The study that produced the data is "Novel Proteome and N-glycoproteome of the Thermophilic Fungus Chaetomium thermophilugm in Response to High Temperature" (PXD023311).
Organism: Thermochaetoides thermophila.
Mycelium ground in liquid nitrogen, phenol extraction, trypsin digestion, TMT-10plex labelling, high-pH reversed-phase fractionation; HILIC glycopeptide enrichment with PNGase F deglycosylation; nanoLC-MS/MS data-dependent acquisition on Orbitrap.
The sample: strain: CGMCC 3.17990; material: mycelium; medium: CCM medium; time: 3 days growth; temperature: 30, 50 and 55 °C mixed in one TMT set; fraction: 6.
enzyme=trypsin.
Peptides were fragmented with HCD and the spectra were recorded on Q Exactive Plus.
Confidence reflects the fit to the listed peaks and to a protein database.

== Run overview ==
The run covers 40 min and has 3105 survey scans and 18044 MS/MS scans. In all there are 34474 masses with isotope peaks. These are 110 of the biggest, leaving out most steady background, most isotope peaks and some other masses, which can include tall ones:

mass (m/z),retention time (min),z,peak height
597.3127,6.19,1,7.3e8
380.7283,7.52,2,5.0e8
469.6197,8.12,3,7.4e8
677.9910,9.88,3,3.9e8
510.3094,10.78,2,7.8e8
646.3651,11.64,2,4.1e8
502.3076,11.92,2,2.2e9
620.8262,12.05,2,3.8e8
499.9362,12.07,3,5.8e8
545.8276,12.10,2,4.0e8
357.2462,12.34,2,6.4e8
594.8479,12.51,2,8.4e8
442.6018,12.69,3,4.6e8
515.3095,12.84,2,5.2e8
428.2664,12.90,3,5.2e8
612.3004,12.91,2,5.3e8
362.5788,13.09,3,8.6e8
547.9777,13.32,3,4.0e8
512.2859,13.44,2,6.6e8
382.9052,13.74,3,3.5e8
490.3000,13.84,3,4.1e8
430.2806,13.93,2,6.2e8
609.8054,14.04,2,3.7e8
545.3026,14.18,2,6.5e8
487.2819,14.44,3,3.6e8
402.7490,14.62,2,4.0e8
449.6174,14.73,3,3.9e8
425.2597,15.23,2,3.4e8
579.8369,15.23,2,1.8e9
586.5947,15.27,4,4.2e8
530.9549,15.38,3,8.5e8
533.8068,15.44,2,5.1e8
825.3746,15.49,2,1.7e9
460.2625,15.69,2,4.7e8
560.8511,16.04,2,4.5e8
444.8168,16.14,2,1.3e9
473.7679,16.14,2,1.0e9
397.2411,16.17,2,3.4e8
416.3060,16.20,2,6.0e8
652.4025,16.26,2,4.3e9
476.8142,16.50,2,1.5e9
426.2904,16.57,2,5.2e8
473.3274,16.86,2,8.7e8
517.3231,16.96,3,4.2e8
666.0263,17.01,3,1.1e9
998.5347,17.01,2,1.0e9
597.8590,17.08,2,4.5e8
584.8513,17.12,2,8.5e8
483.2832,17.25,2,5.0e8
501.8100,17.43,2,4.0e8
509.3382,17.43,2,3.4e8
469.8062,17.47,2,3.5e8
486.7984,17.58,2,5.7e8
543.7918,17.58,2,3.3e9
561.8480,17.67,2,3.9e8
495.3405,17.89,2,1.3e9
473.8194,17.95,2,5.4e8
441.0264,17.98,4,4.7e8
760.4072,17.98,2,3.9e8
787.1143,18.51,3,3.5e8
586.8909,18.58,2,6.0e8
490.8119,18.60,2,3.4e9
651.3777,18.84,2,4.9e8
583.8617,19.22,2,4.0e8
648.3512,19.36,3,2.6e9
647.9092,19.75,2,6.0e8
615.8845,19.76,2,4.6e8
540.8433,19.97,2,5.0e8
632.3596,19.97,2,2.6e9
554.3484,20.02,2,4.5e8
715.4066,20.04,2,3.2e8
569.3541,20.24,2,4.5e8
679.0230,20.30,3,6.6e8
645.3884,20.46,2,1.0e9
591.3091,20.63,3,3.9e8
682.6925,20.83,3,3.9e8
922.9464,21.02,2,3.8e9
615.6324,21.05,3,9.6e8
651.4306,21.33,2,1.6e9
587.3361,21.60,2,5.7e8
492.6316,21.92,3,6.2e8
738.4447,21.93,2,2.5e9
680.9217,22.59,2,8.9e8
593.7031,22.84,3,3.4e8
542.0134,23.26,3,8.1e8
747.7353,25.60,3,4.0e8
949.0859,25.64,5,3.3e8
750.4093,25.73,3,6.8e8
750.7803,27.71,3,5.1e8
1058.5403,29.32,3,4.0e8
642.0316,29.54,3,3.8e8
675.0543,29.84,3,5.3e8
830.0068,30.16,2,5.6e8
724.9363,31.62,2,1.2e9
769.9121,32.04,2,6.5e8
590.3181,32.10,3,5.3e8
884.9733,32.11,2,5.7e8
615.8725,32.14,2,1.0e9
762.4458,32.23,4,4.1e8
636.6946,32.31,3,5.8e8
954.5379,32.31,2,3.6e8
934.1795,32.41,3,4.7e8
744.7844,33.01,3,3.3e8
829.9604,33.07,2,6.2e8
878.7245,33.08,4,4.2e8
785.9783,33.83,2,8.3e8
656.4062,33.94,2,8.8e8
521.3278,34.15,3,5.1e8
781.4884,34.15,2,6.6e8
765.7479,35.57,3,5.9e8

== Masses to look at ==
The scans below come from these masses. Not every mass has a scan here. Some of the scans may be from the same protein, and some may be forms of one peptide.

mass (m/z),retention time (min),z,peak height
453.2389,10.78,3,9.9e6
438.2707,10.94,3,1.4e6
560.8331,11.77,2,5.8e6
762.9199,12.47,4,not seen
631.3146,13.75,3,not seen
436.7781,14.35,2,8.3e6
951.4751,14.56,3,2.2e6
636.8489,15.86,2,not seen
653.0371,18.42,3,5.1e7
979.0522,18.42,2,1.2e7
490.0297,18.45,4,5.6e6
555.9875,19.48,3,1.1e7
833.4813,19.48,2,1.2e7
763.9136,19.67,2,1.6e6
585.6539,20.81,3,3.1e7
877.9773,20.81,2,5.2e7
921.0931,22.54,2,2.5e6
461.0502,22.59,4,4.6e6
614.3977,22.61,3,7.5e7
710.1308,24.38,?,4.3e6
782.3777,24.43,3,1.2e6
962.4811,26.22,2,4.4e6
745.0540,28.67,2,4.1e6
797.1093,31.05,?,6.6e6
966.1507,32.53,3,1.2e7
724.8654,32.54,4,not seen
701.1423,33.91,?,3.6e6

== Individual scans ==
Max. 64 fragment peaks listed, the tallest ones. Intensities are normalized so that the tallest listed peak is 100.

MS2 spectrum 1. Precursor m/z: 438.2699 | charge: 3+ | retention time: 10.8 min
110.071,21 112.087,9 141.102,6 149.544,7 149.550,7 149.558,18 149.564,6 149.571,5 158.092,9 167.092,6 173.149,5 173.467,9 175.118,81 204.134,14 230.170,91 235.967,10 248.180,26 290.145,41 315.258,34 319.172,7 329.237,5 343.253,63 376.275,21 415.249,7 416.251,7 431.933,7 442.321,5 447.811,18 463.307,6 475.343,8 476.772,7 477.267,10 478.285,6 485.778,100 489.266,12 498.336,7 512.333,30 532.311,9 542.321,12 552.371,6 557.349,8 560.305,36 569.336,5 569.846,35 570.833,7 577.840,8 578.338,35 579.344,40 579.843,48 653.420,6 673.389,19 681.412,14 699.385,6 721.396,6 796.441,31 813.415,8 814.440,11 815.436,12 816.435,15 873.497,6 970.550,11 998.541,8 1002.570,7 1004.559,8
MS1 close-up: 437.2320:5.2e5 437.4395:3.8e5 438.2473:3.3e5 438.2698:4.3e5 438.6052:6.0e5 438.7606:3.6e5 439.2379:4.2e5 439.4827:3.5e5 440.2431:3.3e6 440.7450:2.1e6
Match: [+229.1629]-LPPK[+229.1629]EDR (more likely than not)
Annotated peaks: y6^2+ at 485.778, tag ion at 230.170, y1 at 175.118, b1 at 343.253, y2 at 290.145, b6^2+ at 569.846, a1 at 315.258, int PPK[+229.1629]ED at 796.441, b5^2+ at 512.333, b4^2+ at 447.811, int PPK[+229.1629]E at 681.412, y6 at 970.550, y6-NH3^2+ at 477.267, Imm-R-NH3 at 112.087, y1-NH3 at 158.092, y6-H2O^2+ at 476.772, int PK[+229.1629]ED at 699.385, int PPK[+229.1629] at 552.371, y5 at 873.497

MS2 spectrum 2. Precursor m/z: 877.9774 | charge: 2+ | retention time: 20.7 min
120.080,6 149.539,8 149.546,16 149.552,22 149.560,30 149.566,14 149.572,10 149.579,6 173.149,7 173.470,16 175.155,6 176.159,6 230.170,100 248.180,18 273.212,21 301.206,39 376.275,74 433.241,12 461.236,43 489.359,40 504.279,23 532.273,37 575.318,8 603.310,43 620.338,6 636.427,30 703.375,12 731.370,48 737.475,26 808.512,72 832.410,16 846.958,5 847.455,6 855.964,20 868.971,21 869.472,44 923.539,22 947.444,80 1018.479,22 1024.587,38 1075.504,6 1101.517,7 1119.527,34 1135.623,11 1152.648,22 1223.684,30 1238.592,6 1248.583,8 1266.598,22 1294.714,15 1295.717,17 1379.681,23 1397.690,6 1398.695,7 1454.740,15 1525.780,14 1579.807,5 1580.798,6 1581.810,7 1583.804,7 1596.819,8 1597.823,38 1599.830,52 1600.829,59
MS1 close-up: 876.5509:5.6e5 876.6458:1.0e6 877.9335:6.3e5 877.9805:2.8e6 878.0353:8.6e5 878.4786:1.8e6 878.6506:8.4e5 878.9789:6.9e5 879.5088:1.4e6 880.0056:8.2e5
Match: [+229.1629]-AC[+57.0215]AAQTDATFLK[+229.1629] (almost certain)
Annotated peaks: tag ion at 230.170, b7 at 947.444, y1 at 376.275, y5 at 808.512, b5 at 731.370, precursor-NH3^2+ at 869.472, b2 at 461.236, b4 at 603.310, y2 at 489.359, b1 at 301.206, y7 at 1024.587, b3 at 532.273, b9 at 1119.527, y3 at 636.427, y9 at 1223.684, y4 at 737.475, a3 at 504.279, b11 at 1379.681, y6 at 923.539, y8 at 1152.648, b10 at 1266.598, b8 at 1018.479, a1 at 273.212, precursor-H2O^2+ at 868.971, y10 isotope at 1295.717, b6 at 832.410, y10 at 1294.714, y11 at 1454.740, a5 at 703.375, a2 at 433.241, y8-NH3 at 1135.623, b10-H2O at 1248.583, a4 at 575.318, b9-H2O at 1101.517, Imm-F at 120.080

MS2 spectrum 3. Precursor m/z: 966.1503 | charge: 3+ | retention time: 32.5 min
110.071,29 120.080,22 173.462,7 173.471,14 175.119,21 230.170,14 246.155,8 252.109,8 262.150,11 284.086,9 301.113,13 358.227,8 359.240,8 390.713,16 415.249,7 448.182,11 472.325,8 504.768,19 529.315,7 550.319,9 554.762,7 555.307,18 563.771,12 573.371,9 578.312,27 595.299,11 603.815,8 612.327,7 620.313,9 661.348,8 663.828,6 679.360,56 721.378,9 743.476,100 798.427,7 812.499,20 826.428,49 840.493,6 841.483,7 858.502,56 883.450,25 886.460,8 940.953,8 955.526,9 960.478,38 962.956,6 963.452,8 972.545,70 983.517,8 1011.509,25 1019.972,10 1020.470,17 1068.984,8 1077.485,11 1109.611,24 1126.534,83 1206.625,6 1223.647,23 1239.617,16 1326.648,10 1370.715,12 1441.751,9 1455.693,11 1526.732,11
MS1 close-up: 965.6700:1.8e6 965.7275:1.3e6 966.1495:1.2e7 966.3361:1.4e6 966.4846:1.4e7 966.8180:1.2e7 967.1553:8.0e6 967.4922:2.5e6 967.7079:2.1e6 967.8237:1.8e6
Match: [+229.1629]-GAGYTFGQDISEAFNHNN[+0.9840]GLTLIAR (almost certain)
Annotated peaks: y7 at 743.476, b9 at 1126.534, y9 at 972.545, b5 at 679.360, y8 at 858.502, b6 at 826.428, precursor-NH3^3+ at 960.478, Imm-H at 110.071, b4 at 578.312, b7 at 883.450, b8 at 1011.509, y10 at 1109.611, y11 at 1223.647, Imm-F at 120.080, y1 at 175.119, y10^2+ at 555.307, b17^2+ isotope at 1020.470, b10 at 1239.617, tag ion at 230.170, int GQD at 301.113, y12 at 1370.715, b13 at 1526.732, b12 at 1455.693, int FGQD at 448.182, b18^2+ at 1077.485, b11 at 1326.648, b17^2+ at 1019.972, y13 at 1441.751, y13^2+ at 721.378, y5 at 573.371, y9-NH3 at 955.526, a4 at 550.319, y2 at 246.155, b16^2+ isotope at 963.452, y4 at 472.325, int NH at 252.109, b18-NH3^2+ at 1068.984, b2 at 358.227, y11-NH3^2+ at 603.815, y3 at 359.240, a8 at 983.517, b5-H2O at 661.348, y8-NH3 at 841.483, y11^2+ at 612.327, b3 at 415.249, b16^2+ at 962.956, y8-H2O at 840.493, y11-NH3 at 1206.625

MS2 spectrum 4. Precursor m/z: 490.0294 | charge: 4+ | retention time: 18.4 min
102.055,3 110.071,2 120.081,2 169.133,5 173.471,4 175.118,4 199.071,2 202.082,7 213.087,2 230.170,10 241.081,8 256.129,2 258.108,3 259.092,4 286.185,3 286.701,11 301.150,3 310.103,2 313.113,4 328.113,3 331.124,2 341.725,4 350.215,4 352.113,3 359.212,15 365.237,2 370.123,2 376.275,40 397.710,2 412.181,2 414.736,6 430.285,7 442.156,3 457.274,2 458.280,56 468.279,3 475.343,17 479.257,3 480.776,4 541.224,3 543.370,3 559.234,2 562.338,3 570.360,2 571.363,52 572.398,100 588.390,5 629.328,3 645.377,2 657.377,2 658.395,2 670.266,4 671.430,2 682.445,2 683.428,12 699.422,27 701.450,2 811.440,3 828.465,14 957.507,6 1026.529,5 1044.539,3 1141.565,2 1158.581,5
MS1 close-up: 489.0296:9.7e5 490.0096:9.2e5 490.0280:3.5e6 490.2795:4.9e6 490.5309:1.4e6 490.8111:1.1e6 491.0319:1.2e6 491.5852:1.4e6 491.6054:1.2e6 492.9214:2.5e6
Match: [+229.1629]-EVLQEESNVQPVK[+229.1629] (almost certain)
Annotated peaks: y3 at 572.398, b2 at 458.280, b3 at 571.363, y1 at 376.275, b4 at 699.422, y2 at 475.343, b1 at 359.212, b5 at 828.465, y4-NH3 at 683.428, y3^2+ at 286.701, tag ion at 230.170, int EE-H2O at 241.081, a2 at 430.285, int SN at 202.082, b6 at 957.507, b8 at 1158.581, b7-H2O at 1026.529, int EE at 259.092, int ESN-H2O at 313.113, int QE at 258.108, b7 at 1044.539, Imm-E at 102.055, a3 at 543.370, int SNV at 301.150, b5-NH3 at 811.440, int ESN at 331.124, y4-H2O at 682.445, a4 at 671.430

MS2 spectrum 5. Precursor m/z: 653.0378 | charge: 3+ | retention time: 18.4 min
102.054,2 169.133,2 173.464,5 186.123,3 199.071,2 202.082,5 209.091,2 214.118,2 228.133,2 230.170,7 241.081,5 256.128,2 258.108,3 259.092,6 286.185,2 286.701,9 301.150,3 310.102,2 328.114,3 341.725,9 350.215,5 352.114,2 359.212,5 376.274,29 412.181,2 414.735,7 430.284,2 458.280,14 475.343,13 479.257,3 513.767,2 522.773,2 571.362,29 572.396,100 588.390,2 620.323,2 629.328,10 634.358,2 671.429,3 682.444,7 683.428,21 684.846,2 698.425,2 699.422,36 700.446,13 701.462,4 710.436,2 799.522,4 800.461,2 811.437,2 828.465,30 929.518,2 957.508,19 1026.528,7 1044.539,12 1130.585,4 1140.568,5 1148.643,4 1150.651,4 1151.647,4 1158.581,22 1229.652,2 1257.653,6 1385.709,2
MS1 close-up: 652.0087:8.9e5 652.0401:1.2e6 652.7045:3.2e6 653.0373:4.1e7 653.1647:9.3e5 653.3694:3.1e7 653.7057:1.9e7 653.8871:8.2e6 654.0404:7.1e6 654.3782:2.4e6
The same neutral mass as scan 4, in a different charge state and at about the same time. Shared peaks include that scan's b5, b6, b7, b8, y1, y2, y3 and y3^2+.
Match: [+229.1629]-EVLQEESNVQPVK[+229.1629] (almost certain)
Annotated peaks: y3 at 572.396, b4 at 699.422, b5 at 828.465, b3 at 571.362, y1 at 376.274, b8 at 1158.581, y4-NH3 at 683.428, b6 at 957.508, b2 at 458.280, y2 at 475.343, b7 at 1044.539, y3^2+ at 286.701, y4-H2O at 682.444, b7-H2O at 1026.528, tag ion at 230.170, b9 at 1257.653, int EE at 259.092, b8-H2O at 1140.568, int SN at 202.082, int EE-H2O at 241.081, b1 at 359.212, a8 at 1130.585, y5 at 799.522, int NV-CO at 186.123, int QE at 258.108, a4 at 671.429, int SNV at 301.150, int VQ at 228.133, a6 at 929.518, a2 at 430.284, Imm-E at 102.054, int NV at 214.118, a9 at 1229.652, b10 at 1385.709, b5-NH3 at 811.437

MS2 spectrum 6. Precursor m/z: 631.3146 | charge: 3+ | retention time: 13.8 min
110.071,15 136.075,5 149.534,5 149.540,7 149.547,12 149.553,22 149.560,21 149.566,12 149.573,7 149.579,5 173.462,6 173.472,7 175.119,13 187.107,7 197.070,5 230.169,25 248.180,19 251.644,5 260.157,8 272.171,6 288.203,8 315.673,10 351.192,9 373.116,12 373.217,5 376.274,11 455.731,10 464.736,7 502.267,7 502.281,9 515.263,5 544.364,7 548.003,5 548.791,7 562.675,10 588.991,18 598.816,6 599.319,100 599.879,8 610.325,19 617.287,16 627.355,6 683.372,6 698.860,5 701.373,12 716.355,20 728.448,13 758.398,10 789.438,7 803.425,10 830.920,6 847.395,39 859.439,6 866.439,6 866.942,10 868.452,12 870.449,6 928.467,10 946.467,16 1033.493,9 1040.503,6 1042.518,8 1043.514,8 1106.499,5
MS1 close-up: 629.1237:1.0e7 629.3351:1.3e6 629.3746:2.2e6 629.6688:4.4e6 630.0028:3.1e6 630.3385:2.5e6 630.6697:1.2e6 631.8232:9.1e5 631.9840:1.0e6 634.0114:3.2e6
Match: [+229.1629]-GSQQAGTSVMVDETPR (almost certain)
Annotated peaks: y7 at 847.395, tag ion at 230.169, y6 at 716.355, y5 at 617.287, b8 at 946.467, y1 at 175.119, b5 at 701.373, b6 at 758.398, b8-H2O at 928.467, b3 at 502.281, y9 at 1033.493, y4 at 502.267, y8-H2O^2+ at 464.736, b7 at 859.439, y2 at 272.171, b5-H2O at 683.372, y3 at 373.217

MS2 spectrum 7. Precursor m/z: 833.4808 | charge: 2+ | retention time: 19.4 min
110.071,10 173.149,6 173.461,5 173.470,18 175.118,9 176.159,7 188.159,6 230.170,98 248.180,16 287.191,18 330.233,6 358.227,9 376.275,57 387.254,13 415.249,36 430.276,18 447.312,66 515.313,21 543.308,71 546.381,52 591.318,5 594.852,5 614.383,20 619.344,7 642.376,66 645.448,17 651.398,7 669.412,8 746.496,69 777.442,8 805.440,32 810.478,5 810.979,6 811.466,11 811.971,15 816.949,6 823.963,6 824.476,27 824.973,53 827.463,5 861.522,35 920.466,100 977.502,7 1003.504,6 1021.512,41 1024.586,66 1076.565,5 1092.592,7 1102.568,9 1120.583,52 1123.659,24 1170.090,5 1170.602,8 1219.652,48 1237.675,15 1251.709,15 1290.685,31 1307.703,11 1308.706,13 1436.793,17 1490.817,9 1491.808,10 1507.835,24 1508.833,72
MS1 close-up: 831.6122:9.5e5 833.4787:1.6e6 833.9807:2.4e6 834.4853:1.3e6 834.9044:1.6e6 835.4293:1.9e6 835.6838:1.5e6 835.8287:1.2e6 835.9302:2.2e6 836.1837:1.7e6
Match: [+229.1629]-GQQVYN[+0.9840]TVVAK[+229.1629] (almost certain)
Annotated peaks: b6 at 920.466, tag ion at 230.170, b3 at 543.308, y5 at 746.496, y2 at 447.312, b4 at 642.376, y7 at 1024.586, y1 at 376.275, precursor-NH3^2+ at 824.973, b8 at 1120.583, y3 at 546.381, b9 at 1219.652, b7 at 1021.512, b2 at 415.249, y6 at 861.522, b5 at 805.440, b10 at 1290.685, precursor-H2O^2+ at 824.476, y8 at 1123.659, a3 at 515.313, a4 at 614.383, b1 at 287.191, y4 at 645.448, y9 at 1251.709, a2 at 387.254, b8-H2O at 1102.568, a5 at 777.442, a8 at 1092.592, b7-H2O at 1003.504

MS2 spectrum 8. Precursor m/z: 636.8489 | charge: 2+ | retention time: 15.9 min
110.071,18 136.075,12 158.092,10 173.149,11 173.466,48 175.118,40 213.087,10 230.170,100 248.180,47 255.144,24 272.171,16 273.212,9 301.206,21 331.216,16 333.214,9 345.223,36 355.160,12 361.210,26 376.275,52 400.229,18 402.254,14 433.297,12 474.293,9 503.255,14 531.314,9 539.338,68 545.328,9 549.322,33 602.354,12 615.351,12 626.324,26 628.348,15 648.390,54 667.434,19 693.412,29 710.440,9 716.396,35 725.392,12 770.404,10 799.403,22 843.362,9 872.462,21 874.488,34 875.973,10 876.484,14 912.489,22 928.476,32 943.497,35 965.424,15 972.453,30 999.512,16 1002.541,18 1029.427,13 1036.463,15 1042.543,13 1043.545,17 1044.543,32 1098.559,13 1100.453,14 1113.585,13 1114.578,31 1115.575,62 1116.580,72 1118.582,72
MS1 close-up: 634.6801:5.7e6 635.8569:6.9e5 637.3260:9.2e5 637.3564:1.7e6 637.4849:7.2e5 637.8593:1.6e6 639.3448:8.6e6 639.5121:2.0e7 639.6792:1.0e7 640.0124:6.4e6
Match: [+229.1629]-MIGANPDAVR (almost certain)
Annotated peaks: tag ion at 230.170, y1 at 175.118, y3 at 345.223, b5 at 716.396, b7 at 928.476, b1 at 361.210, y8 at 799.403, y9 at 912.489, b8 at 999.512, b4 at 602.354, y1-NH3 at 158.092, b2 at 474.293, b3 at 531.314, a1 at 333.214

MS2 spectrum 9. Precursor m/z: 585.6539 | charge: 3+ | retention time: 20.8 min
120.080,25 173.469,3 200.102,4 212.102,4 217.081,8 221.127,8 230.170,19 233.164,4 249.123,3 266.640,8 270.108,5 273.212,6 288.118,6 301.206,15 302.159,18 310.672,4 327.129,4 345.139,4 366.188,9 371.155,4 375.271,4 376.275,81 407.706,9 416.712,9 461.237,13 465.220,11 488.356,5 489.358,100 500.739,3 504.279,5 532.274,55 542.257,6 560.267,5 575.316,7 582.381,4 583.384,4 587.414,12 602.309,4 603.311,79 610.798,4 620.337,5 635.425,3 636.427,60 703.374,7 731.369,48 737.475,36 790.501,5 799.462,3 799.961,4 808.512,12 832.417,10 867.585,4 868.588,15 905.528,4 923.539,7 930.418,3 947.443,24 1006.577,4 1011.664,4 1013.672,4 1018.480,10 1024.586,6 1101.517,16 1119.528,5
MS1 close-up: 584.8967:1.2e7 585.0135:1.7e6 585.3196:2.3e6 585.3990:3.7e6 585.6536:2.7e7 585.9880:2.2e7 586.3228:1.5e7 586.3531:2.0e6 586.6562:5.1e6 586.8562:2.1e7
Same neutral mass as scan 2, in a different charge state and at about the same time. Recurring here: scan 2's b9, y1, y2, y3, y4, y5, y6 and y7.
Match: [+229.1629]-AC[+57.0215]AAQTDATFLK[+229.1629] (almost certain)
Annotated peaks: y2 at 489.358, y1 at 376.275, b4 at 603.311, y3 at 636.427, b3 at 532.274, b5 at 731.369, y4 at 737.475, Imm-F at 120.080, b7 at 947.443, tag ion at 230.170, b9-H2O at 1101.517, b1 at 301.206, b2 at 461.237, y5 at 808.512, b6 at 832.417, b8 at 1018.480, int TF-CO at 221.127, int TD at 217.081, y6 at 923.539, a4 at 575.316, a5 at 703.374, int TDA at 288.118, a1 at 273.212, y7 at 1024.586, b9 at 1119.528, int TDA-H2O at 270.108, a3 at 504.279, y5-H2O at 790.501, y7-H2O at 1006.577, int QTD at 345.139, int AQ at 200.102, int QTD-H2O at 327.129, y6-H2O at 905.528, b7-NH3 at 930.418, int TF at 249.123

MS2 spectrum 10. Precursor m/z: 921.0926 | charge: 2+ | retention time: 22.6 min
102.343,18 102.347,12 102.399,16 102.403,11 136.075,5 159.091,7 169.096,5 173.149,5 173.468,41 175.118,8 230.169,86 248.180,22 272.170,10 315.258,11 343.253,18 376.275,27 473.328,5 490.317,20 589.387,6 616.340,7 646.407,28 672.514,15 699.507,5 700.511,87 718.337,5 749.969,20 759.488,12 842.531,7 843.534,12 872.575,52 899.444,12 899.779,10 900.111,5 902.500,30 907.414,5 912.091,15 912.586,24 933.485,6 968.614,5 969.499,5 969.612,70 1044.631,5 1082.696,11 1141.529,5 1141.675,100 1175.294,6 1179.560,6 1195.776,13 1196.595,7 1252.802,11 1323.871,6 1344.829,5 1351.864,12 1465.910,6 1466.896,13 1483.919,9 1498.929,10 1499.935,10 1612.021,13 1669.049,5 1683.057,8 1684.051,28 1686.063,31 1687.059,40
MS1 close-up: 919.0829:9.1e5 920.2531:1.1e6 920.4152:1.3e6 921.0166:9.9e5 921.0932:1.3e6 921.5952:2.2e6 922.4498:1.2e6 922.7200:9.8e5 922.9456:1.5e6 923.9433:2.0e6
Match: [+229.1629]-LK[+229.1629]PGDLIGVNK[+229.1629] (almost certain)
Annotated peaks: y9 at 1141.675, b2 at 700.511, tag ion at 230.169, b5 at 969.612, y6 at 872.575, y4 at 646.407, y1 at 376.275, precursor-NH3^2+ at 912.586, y10^2+ at 749.969, y2 at 490.317, b1 at 343.253, a2 at 672.514, precursor-H2O^2+ at 912.091, b7 at 1195.776, y5 at 759.488, b9 at 1351.864, b8 at 1252.802, b6 at 1082.696, a1 at 315.258, y10 isotope at 1499.935, y10 at 1498.929, a9 at 1323.871, y3 at 589.387, b10 at 1465.910, y8 at 1044.631

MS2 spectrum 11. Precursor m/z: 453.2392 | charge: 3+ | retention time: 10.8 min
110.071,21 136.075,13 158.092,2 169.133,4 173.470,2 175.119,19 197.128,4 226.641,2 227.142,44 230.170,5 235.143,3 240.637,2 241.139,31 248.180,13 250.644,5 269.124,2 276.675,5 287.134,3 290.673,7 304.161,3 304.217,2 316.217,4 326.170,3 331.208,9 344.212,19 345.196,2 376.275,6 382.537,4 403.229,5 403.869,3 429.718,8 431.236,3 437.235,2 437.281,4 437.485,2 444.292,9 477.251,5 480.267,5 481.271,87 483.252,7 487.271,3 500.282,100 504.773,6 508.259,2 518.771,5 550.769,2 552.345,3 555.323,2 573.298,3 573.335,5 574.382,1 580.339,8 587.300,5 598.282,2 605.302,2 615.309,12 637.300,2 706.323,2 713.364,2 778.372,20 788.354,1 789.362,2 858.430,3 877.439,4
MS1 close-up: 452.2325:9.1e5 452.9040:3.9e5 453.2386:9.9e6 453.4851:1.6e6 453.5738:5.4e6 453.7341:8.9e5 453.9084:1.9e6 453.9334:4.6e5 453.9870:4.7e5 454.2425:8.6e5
Match: [+229.1629]-GGHVYDPVER (almost certain)
Annotated peaks: y4 at 500.282, b3 at 481.271, b3^2+ at 241.139, Imm-H at 110.071, y6 at 778.372, b2 at 344.212, y1 at 175.119, Imm-Y at 136.075, y5 at 615.309, b6^2+ at 429.718, b4 at 580.339, y4-NH3 at 483.252, b4^2+ at 290.673, y4^2+ at 250.644, y3 at 403.229, tag ion at 230.170, b8-H2O^2+ at 518.771, int PV at 197.128, int PV-CO at 169.133, a2 at 316.217, y7 at 877.439, y2 at 304.161, a4 at 552.345, y2-NH3 at 287.134, int PVE at 326.170, b6 at 858.430, y1-NH3 at 158.092, y5-NH3 at 598.282

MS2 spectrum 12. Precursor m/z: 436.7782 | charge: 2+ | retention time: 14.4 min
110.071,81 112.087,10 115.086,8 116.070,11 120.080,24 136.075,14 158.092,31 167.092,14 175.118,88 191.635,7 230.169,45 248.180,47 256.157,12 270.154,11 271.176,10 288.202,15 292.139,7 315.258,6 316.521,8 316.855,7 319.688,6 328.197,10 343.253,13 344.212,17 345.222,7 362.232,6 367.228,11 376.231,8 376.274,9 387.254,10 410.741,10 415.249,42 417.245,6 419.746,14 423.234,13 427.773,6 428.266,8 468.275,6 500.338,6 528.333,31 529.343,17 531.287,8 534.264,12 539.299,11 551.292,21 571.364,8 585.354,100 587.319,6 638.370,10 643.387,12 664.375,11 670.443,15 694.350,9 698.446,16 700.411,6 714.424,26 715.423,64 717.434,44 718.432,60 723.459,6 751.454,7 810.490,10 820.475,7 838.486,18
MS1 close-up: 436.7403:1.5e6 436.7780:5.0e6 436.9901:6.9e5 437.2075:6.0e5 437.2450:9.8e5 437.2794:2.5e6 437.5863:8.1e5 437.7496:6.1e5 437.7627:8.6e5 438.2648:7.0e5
Match: [+229.1629]-GAGLGIR (less likely)
Annotated peaks: b5 at 585.354, y1 at 175.118, tag ion at 230.169, b3 at 415.249, b4 at 528.333, y1-NH3 at 158.092, y2 at 288.202, y2-NH3 at 271.176, y3-NH3 at 328.197, Imm-R-NH3 at 112.087, a3 at 387.254, precursor-NH3^2+ at 428.266, y3 at 345.222, precursor-H2O^2+ at 427.773, a4 at 500.338

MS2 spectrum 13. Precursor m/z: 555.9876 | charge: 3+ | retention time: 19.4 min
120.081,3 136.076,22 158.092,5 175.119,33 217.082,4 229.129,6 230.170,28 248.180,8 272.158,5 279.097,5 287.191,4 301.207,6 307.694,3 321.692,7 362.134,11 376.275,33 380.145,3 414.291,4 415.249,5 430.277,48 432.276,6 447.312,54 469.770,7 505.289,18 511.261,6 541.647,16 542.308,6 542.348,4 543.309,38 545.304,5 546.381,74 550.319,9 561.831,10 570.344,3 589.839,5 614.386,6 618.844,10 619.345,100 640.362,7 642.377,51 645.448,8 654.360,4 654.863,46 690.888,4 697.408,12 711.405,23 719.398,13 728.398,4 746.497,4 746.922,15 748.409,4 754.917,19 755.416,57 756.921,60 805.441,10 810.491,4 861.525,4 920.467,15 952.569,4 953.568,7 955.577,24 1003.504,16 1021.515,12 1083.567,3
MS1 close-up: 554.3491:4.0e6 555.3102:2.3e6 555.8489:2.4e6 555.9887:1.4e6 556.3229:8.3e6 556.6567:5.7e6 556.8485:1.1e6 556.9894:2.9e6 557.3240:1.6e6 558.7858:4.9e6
The same neutral mass as scan 7, in a different charge state and at about the same time. Recurring here: scan 7's b6, b7, y1, y2, y3, y4, y5 and y6.
Match: [+229.1629]-GQQVYN[+0.9840]TVVAK[+229.1629] (almost certain)
Annotated peaks: y3 at 546.381, y2 at 447.312, b4 at 642.377, b3 at 543.309, y1 at 376.275, tag ion at 230.170, Imm-Y at 136.076, b7-H2O at 1003.504, b6 at 920.467, b7 at 1021.515, int YN[+0.9840]T-H2O at 362.134, b5 at 805.441, precursor-NH3^3+ at 550.319, y4 at 645.448, a4 at 614.386, b2 at 415.249, y6 at 861.525, y5 at 746.497, b1 at 287.191, int YN[+0.9840]T at 380.145

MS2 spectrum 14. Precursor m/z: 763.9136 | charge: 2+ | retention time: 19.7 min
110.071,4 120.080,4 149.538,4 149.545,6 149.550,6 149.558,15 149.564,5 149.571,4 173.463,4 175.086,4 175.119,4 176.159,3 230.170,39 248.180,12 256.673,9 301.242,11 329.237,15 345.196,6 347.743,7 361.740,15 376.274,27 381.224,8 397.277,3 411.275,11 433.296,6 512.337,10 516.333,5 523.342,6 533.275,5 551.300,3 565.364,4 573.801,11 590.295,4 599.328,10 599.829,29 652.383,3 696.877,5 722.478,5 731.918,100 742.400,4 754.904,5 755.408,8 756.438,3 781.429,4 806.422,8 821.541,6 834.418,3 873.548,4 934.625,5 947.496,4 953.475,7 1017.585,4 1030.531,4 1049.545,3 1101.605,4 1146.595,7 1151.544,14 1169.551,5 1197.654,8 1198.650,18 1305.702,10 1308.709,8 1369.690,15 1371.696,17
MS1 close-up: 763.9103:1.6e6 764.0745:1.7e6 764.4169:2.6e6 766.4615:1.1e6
Match: [+229.1629]-DTSGPFLM[+15.9949]GK[+229.1629] (highly likely)
Annotated peaks: precursor-CH4SO^2+ at 731.918, tag ion at 230.170, y1 at 376.274, a6 at 806.422, precursor-NH3^2+ at 755.408, b1 at 345.196, y2 at 433.296, precursor-H2O^2+ at 754.904, y3-CH4SO at 516.333, b3 at 533.275, b4 at 590.295, b7 at 947.496, b8-CH4SO at 1030.531, Imm-F at 120.080, y8-CH4SO at 1017.585, b6 at 834.418

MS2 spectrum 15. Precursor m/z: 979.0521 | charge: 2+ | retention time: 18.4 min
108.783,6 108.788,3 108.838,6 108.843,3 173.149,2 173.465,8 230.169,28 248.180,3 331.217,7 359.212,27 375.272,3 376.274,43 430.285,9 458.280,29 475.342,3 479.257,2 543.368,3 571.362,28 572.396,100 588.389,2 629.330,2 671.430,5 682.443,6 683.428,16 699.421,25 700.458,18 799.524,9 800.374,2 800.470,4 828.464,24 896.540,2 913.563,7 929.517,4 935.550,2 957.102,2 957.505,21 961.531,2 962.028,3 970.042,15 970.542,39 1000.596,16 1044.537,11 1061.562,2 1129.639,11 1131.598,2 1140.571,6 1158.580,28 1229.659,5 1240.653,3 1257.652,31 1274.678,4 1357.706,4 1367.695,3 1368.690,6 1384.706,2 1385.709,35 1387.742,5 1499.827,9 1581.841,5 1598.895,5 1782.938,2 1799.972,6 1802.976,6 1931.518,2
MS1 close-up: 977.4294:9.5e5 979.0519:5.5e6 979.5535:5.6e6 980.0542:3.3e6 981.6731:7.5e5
The same neutral mass as scan 4, at another charge and at about the same time. The peaks in common include that scan's b4, b5, b6, b7, b8, y1, y2 and y3.
Match: [+229.1629]-EVLQEESNVQPVK[+229.1629] (almost certain)
Annotated peaks: y3 at 572.396, y1 at 376.274, precursor-NH3^2+ at 970.542, b10 at 1385.709, b9 at 1257.652, b2 at 458.280, tag ion at 230.169, b8 at 1158.580, b3 at 571.362, b1 at 359.212, b4 at 699.421, b5 at 828.464, b6 at 957.505, y4 at 700.458, y7 at 1000.596, y4-NH3 at 683.428, precursor-H2O^2+ at 970.042, b7 at 1044.537, y8 at 1129.639, y5 at 799.524, a2 at 430.285, y11 at 1499.827, y6 at 913.563, a1 at 331.217, b10-NH3 at 1368.690, b8-H2O at 1140.571, y4-H2O at 682.443, a4 at 671.430, b12 at 1581.841, y12 at 1598.895, a9 at 1229.659, a10 at 1357.706, a6 at 929.517, a5 at 800.470, a3 at 543.368, y2 at 475.342, b10-H2O at 1367.695, y6-NH3 at 896.540

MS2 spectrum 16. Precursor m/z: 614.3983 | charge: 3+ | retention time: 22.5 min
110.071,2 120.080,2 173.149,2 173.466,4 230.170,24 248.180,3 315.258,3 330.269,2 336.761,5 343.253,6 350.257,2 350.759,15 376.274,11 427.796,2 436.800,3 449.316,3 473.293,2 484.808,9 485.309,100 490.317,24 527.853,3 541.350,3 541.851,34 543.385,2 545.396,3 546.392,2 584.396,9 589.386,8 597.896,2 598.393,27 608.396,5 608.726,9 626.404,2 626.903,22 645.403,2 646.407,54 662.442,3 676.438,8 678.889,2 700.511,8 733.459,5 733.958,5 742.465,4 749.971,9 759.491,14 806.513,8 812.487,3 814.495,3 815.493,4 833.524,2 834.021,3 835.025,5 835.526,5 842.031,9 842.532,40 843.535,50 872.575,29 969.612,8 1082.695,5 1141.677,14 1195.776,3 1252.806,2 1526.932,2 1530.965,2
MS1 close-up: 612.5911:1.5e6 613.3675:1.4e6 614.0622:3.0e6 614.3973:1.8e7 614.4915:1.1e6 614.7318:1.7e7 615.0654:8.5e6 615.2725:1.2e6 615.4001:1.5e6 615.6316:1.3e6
Same neutral mass as scan 10, in a different charge state and at about the same time. The peaks in common include that scan's y1, y2, y3, y4, y5, y6, y9 and y10^2+.
Match: [+229.1629]-LK[+229.1629]PGDLIGVNK[+229.1629] (almost certain)
Annotated peaks: b5^2+ at 485.309, y4 at 646.407, b6^2+ at 541.851, y6 at 872.575, b7^2+ at 598.393, y2 at 490.317, tag ion at 230.170, b8^2+ at 626.903, b2^2+ at 350.759, y9 at 1141.677, y5 at 759.491, y1 at 376.274, precursor-NH3^3+ at 608.726, y10^2+ at 749.971, b9^2+ at 676.438, y3 at 589.386, b5 at 969.612, b2 at 700.511, b1 at 343.253, precursor-H2O^3+ at 608.396, b10^2+ isotope at 733.958, b10^2+ at 733.459, b6 at 1082.695, y5-NH3 at 742.465, a1 at 315.258, b7 at 1195.776, b8 at 1252.806, b4^2+ at 427.796, y2-NH3 at 473.293

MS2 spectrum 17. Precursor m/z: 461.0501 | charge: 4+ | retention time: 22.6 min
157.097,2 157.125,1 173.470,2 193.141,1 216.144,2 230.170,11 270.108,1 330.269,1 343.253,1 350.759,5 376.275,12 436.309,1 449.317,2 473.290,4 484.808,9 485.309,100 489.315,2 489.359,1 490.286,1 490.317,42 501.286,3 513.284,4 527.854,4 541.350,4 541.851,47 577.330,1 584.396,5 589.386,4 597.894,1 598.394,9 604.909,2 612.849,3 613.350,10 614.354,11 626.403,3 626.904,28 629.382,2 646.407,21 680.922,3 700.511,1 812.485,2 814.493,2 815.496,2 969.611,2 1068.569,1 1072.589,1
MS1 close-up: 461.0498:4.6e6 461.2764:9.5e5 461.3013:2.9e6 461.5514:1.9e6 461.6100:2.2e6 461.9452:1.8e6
The same neutral mass as scan 10, at another charge and at about the same time. Shared peaks include that scan's b1, b2, b5, y1, y2, y3 and y4.
Match: [+229.1629]-LK[+229.1629]PGDLIGVNK[+229.1629] (almost certain)
Annotated peaks: b5^2+ at 485.309, b6^2+ at 541.851, y2 at 490.317, b8^2+ at 626.904, y4 at 646.407, y1 at 376.275, tag ion at 230.170, b7^2+ at 598.394, b2^2+ at 350.759, y3 at 589.386, y2-NH3 at 473.290, y4-NH3 at 629.382, int GV at 157.097, b5 at 969.611, int PGD at 270.108, b2 at 700.511, b1 at 343.253

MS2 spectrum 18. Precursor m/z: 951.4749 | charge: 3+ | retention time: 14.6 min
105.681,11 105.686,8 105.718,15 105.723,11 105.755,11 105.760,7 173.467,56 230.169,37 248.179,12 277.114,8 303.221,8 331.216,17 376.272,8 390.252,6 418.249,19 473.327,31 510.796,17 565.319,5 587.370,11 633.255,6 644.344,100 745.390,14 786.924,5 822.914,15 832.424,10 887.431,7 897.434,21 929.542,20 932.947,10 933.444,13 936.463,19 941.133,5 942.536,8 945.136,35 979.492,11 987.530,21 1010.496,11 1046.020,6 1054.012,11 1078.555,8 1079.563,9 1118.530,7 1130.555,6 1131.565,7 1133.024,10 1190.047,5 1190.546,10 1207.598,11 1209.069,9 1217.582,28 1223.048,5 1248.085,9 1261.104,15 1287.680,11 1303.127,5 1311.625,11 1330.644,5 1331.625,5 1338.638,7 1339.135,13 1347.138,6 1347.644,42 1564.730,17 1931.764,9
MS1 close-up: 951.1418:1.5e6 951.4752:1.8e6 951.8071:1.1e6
Match: [+229.1629]-TSPTESFVENQDGSRPSSENPK[+229.1629] at M+1 (almost certain)
Annotated peaks: y10^2+ at 644.344, tag ion at 230.169, precursor-H2O^3+ at 945.136, y2 at 473.327, y20^2+ at 1217.582, y7 at 987.530, b2 at 418.249, b1 at 331.216, b12 at 1564.730, y13^2+ at 822.914, y21^2+ at 1261.104, b5 at 745.390, b15^2+ isotope at 933.444, y10 at 1287.680, b7 at 979.492, y17^2+ at 1054.012, b9 at 1207.598, y3 at 587.370, y16^2+ at 1010.496, b19^2+ at 1133.024, b6 at 832.424, b15^2+ at 932.947, b20^2+ isotope at 1190.546, y20-NH3^2+ at 1209.069, b8 isotope at 1079.563, b8 at 1078.555, y1 at 376.272, a1 at 303.221, y14^2+ at 887.431, y18^2+ at 1118.530, a2 at 390.252, b20^2+ at 1190.047

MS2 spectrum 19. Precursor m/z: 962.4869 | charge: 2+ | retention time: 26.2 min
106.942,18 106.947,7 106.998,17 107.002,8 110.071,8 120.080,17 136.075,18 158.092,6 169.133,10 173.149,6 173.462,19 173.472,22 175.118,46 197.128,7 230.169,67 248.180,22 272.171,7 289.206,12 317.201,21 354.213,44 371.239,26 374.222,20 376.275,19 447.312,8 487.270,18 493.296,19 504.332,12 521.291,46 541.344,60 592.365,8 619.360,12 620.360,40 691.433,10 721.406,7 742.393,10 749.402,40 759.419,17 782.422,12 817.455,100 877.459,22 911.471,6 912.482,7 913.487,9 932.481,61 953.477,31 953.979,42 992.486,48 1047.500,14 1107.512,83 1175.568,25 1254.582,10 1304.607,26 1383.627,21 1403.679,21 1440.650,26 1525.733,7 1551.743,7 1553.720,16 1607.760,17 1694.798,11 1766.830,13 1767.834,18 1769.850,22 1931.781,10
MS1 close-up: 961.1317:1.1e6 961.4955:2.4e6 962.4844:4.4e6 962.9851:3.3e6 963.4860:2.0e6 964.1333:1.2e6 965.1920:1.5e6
Match: [+229.1629]-SGFVEQDDFEGLPVR (almost certain)
Annotated peaks: y7 at 817.455, b8 at 1107.512, tag ion at 230.169, y8 at 932.481, y5 at 541.344, b7 at 992.486, b3 at 521.291, y1 at 175.118, y3-NH3 at 354.213, precursor-NH3^2+ at 953.979, b4 at 620.360, b5 at 749.402, precursor-H2O^2+ at 953.477, y11 at 1304.607, y3 at 371.239, b11 at 1440.650, y10 at 1175.568, b6 at 877.459, b10 at 1383.627, y12 at 1403.679, b1 at 317.201, b2 at 374.222, a3 at 493.296, Imm-F at 120.080, y14 at 1607.760, b12 at 1553.720, y9 at 1047.500, a1 at 289.206, int PV-CO at 169.133, b9 at 1254.582, a4 at 592.365, int PV at 197.128, a12 at 1525.733, a5 at 721.406, y1-NH3 at 158.092

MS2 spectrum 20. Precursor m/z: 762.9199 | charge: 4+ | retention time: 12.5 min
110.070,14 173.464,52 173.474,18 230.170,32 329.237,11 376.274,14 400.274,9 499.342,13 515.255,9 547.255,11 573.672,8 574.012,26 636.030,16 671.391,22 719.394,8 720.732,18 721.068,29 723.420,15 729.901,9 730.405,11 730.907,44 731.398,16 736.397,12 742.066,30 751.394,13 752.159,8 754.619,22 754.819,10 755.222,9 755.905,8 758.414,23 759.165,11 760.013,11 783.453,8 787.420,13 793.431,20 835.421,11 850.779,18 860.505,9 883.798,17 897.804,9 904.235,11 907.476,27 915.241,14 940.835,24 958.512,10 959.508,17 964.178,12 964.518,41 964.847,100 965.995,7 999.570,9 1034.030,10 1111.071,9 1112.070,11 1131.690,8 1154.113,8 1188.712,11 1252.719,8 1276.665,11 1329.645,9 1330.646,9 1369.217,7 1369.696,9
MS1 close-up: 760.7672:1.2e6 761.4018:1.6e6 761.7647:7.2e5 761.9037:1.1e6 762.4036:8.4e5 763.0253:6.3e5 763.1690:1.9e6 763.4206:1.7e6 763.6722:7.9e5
Match: [+229.1629]-VAVGDAGAGSEADK[+229.1629]GGEEK[+229.1629]QEK[+229.1629] (highly likely)
Annotated peaks: tag ion at 230.170, y21^3+ at 907.476, y9^3+ at 574.012, precursor-H2O^4+ at 758.414, b5 at 671.391, y17^3+ at 793.431, y19^3+ at 850.779, y20^3+ at 883.798, y11^3+ at 636.030, y1 at 376.274, b3 at 499.342, b1 at 329.237, y9^2+ at 860.505, b2 at 400.274, b13 isotope at 1330.646, b13 at 1329.645, y16^2+ at 1154.113

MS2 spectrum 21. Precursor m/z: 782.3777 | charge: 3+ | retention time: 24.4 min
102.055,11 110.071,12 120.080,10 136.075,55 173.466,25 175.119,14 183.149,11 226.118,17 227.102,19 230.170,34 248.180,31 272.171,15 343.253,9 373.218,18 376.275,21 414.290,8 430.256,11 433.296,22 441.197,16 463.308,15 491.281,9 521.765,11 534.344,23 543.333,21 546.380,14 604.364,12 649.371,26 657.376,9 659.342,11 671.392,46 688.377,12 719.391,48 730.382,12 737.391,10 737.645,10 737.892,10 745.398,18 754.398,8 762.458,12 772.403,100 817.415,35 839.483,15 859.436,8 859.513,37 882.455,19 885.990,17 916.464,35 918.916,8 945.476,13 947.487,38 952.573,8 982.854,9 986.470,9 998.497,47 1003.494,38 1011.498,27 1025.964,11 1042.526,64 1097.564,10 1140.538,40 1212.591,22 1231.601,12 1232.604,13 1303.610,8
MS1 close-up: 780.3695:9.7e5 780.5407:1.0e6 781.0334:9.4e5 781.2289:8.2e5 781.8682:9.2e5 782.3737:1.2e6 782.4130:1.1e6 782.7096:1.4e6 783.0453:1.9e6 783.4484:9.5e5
Match: [+229.1629]-NFIDYEEYPQSAEIQNR (almost certain)
Annotated peaks: y9 at 1042.526, Imm-Y at 136.075, b4 at 719.391, b7 at 1140.538, y7 at 817.415, tag ion at 230.170, b6 at 1011.498, b5 at 882.455, y1 at 175.119, y8 at 945.476, y6 at 730.382, b3 at 604.364, Imm-E at 102.055, y5 at 659.342, y9^2+ at 521.765, Imm-F at 120.080, b2 at 491.281, b8 at 1303.610, y15-H2O^2+ at 918.916

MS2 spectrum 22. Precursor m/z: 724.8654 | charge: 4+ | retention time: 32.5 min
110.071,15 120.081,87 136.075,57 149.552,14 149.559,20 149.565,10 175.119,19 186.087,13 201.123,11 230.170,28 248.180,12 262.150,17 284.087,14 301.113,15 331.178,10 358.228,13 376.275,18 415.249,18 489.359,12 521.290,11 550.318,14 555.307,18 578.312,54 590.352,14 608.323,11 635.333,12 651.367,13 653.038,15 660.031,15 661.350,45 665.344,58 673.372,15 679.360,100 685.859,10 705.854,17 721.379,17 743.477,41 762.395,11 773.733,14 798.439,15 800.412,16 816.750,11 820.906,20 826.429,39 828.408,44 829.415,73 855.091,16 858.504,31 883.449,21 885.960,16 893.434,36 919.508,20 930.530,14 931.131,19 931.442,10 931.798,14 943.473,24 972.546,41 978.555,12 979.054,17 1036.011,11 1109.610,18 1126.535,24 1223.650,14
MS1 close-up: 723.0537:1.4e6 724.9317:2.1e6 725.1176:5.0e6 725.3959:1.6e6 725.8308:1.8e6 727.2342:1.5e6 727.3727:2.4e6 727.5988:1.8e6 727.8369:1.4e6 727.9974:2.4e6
Same neutral mass as scan 3, in a different charge state and at about the same time. Shared peaks include that scan's y1, y7, y8, y9, y10, y10^2+, y11 and y13^2+.
Match: [+229.1629]-GAGYTFGQDISEAFNHNN[+0.9840]GLTLIAR (almost certain)
Annotated peaks: b5 at 679.360, Imm-F at 120.081, y15^2+ at 829.415, Imm-Y at 136.075, b4 at 578.312, b5-H2O at 661.350, y9 at 972.546, y7 at 743.477, b6 at 826.429, y8 at 858.504, tag ion at 230.170, b9 at 1126.535, y17^2+ at 943.473, b7 at 883.449, y15-NH3^2+ at 820.906, y1 at 175.119, b3 at 415.249, y10 at 1109.610, y10^2+ at 555.307, y13^2+ at 721.379, y16^2+ at 885.960, int GQD at 301.113, a6 at 798.439, Imm-H at 110.071, a4 at 550.318, y11 at 1223.650, a5 at 651.367, b2 at 358.228, int GQ at 186.087, int IS at 201.123, y19^2+ at 1036.011, y12^2+ at 685.859

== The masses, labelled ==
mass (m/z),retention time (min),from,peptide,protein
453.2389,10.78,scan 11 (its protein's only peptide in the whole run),[+229.1629]-GGHVYDPVER,Uncharacterized protein (G0SDF0) (rests on one peptide)
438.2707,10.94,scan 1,[+229.1629]-LPPK[+229.1629]EDR (uncertain),"Glutamate decarboxylase (G0S226), if the peptide is right"
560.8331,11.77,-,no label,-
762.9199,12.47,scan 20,[+229.1629]-VAVGDAGAGSEADK[+229.1629]GGEEK[+229.1629]QEK[+229.1629],LYR family protein (G0S145)
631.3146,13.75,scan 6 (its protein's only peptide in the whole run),[+229.1629]-GSQQAGTSVMVDETPR,MINDY deubiquitinase domain-containing protein (G0RZ41) (rests on one peptide)
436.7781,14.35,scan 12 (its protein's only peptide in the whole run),[+229.1629]-GAGLGIR (only a guess),"Uncharacterized protein (G0S3N5), if the peptide is right (rests on one peptide)"
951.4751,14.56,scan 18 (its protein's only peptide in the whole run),[+229.1629]-TSPTESFVENQDGSRPSSENPK[+229.1629] at M+1,GPI-anchored cell surface glycoprotein (G0S6L4) (rests on one peptide)
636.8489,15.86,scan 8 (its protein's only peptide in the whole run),[+229.1629]-MIGANPDAVR,ATP synthase f chain-like protein (G0S3Y6) (rests on one peptide)
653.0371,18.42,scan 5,[+229.1629]-EVLQEESNVQPVK[+229.1629],Serine/threonine-protein phosphatase (G0S6E6)
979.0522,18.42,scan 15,[+229.1629]-EVLQEESNVQPVK[+229.1629],Serine/threonine-protein phosphatase (G0S6E6)
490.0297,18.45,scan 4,[+229.1629]-EVLQEESNVQPVK[+229.1629],Serine/threonine-protein phosphatase (G0S6E6)
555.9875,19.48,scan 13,[+229.1629]-GQQVYN[+0.9840]TVVAK[+229.1629],Carboxylic ester hydrolase (G0S3E7)
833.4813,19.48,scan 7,[+229.1629]-GQQVYN[+0.9840]TVVAK[+229.1629],Carboxylic ester hydrolase (G0S3E7)
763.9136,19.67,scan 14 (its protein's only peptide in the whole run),[+229.1629]-DTSGPFLM[+15.9949]GK[+229.1629],GST N-terminal domain-containing protein (G0SH75) (rests on one peptide)
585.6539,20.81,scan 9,[+229.1629]-AC[+57.0215]AAQTDATFLK[+229.1629],26S proteasome regulatory subunit 6A (G0S6F9)
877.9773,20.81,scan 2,[+229.1629]-AC[+57.0215]AAQTDATFLK[+229.1629],26S proteasome regulatory subunit 6A (G0S6F9)
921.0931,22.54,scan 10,[+229.1629]-LK[+229.1629]PGDLIGVNK[+229.1629],26S proteasome regulatory subunit 6A (G0S6F9)
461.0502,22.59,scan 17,[+229.1629]-LK[+229.1629]PGDLIGVNK[+229.1629],26S proteasome regulatory subunit 6A (G0S6F9)
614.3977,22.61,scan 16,[+229.1629]-LK[+229.1629]PGDLIGVNK[+229.1629],26S proteasome regulatory subunit 6A (G0S6F9)
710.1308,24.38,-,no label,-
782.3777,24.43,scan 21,[+229.1629]-NFIDYEEYPQSAEIQNR,Glutamate decarboxylase (G0S226)
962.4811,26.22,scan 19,[+229.1629]-SGFVEQDDFEGLPVR,LYR family protein (G0S145)
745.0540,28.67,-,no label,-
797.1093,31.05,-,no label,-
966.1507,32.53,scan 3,[+229.1629]-GAGYTFGQDISEAFNHNN[+0.9840]GLTLIAR,Serine/threonine-protein phosphatase (G0S6E6)
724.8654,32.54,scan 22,[+229.1629]-GAGYTFGQDISEAFNHNN[+0.9840]GLTLIAR,Serine/threonine-protein phosphatase (G0S6E6)
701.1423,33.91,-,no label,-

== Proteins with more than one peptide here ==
- Scans 2, 9, 10, 16 and 17: 2 peptides of 26S proteasome regulatory subunit 6A (CTHT_0034780, G0S6F9, Chaetomium thermophilum). These scans cover residues 162-172 and 256-267 of its 456 residues.
- Scans 3, 4, 5, 15 and 22: 2 peptides of Serine/threonine-protein phosphatase (CTHT_0034640, G0S6E6, Chaetomium thermophilum). These scans cover residues 57-69 and 235-259 of its 329 residues.
- Scans 19 and 20: 2 peptides of LYR family protein (CTHT_0012300, G0S145, Chaetomium thermophilum). These scans cover residues 18-32 and 579-600 of its 615 residues.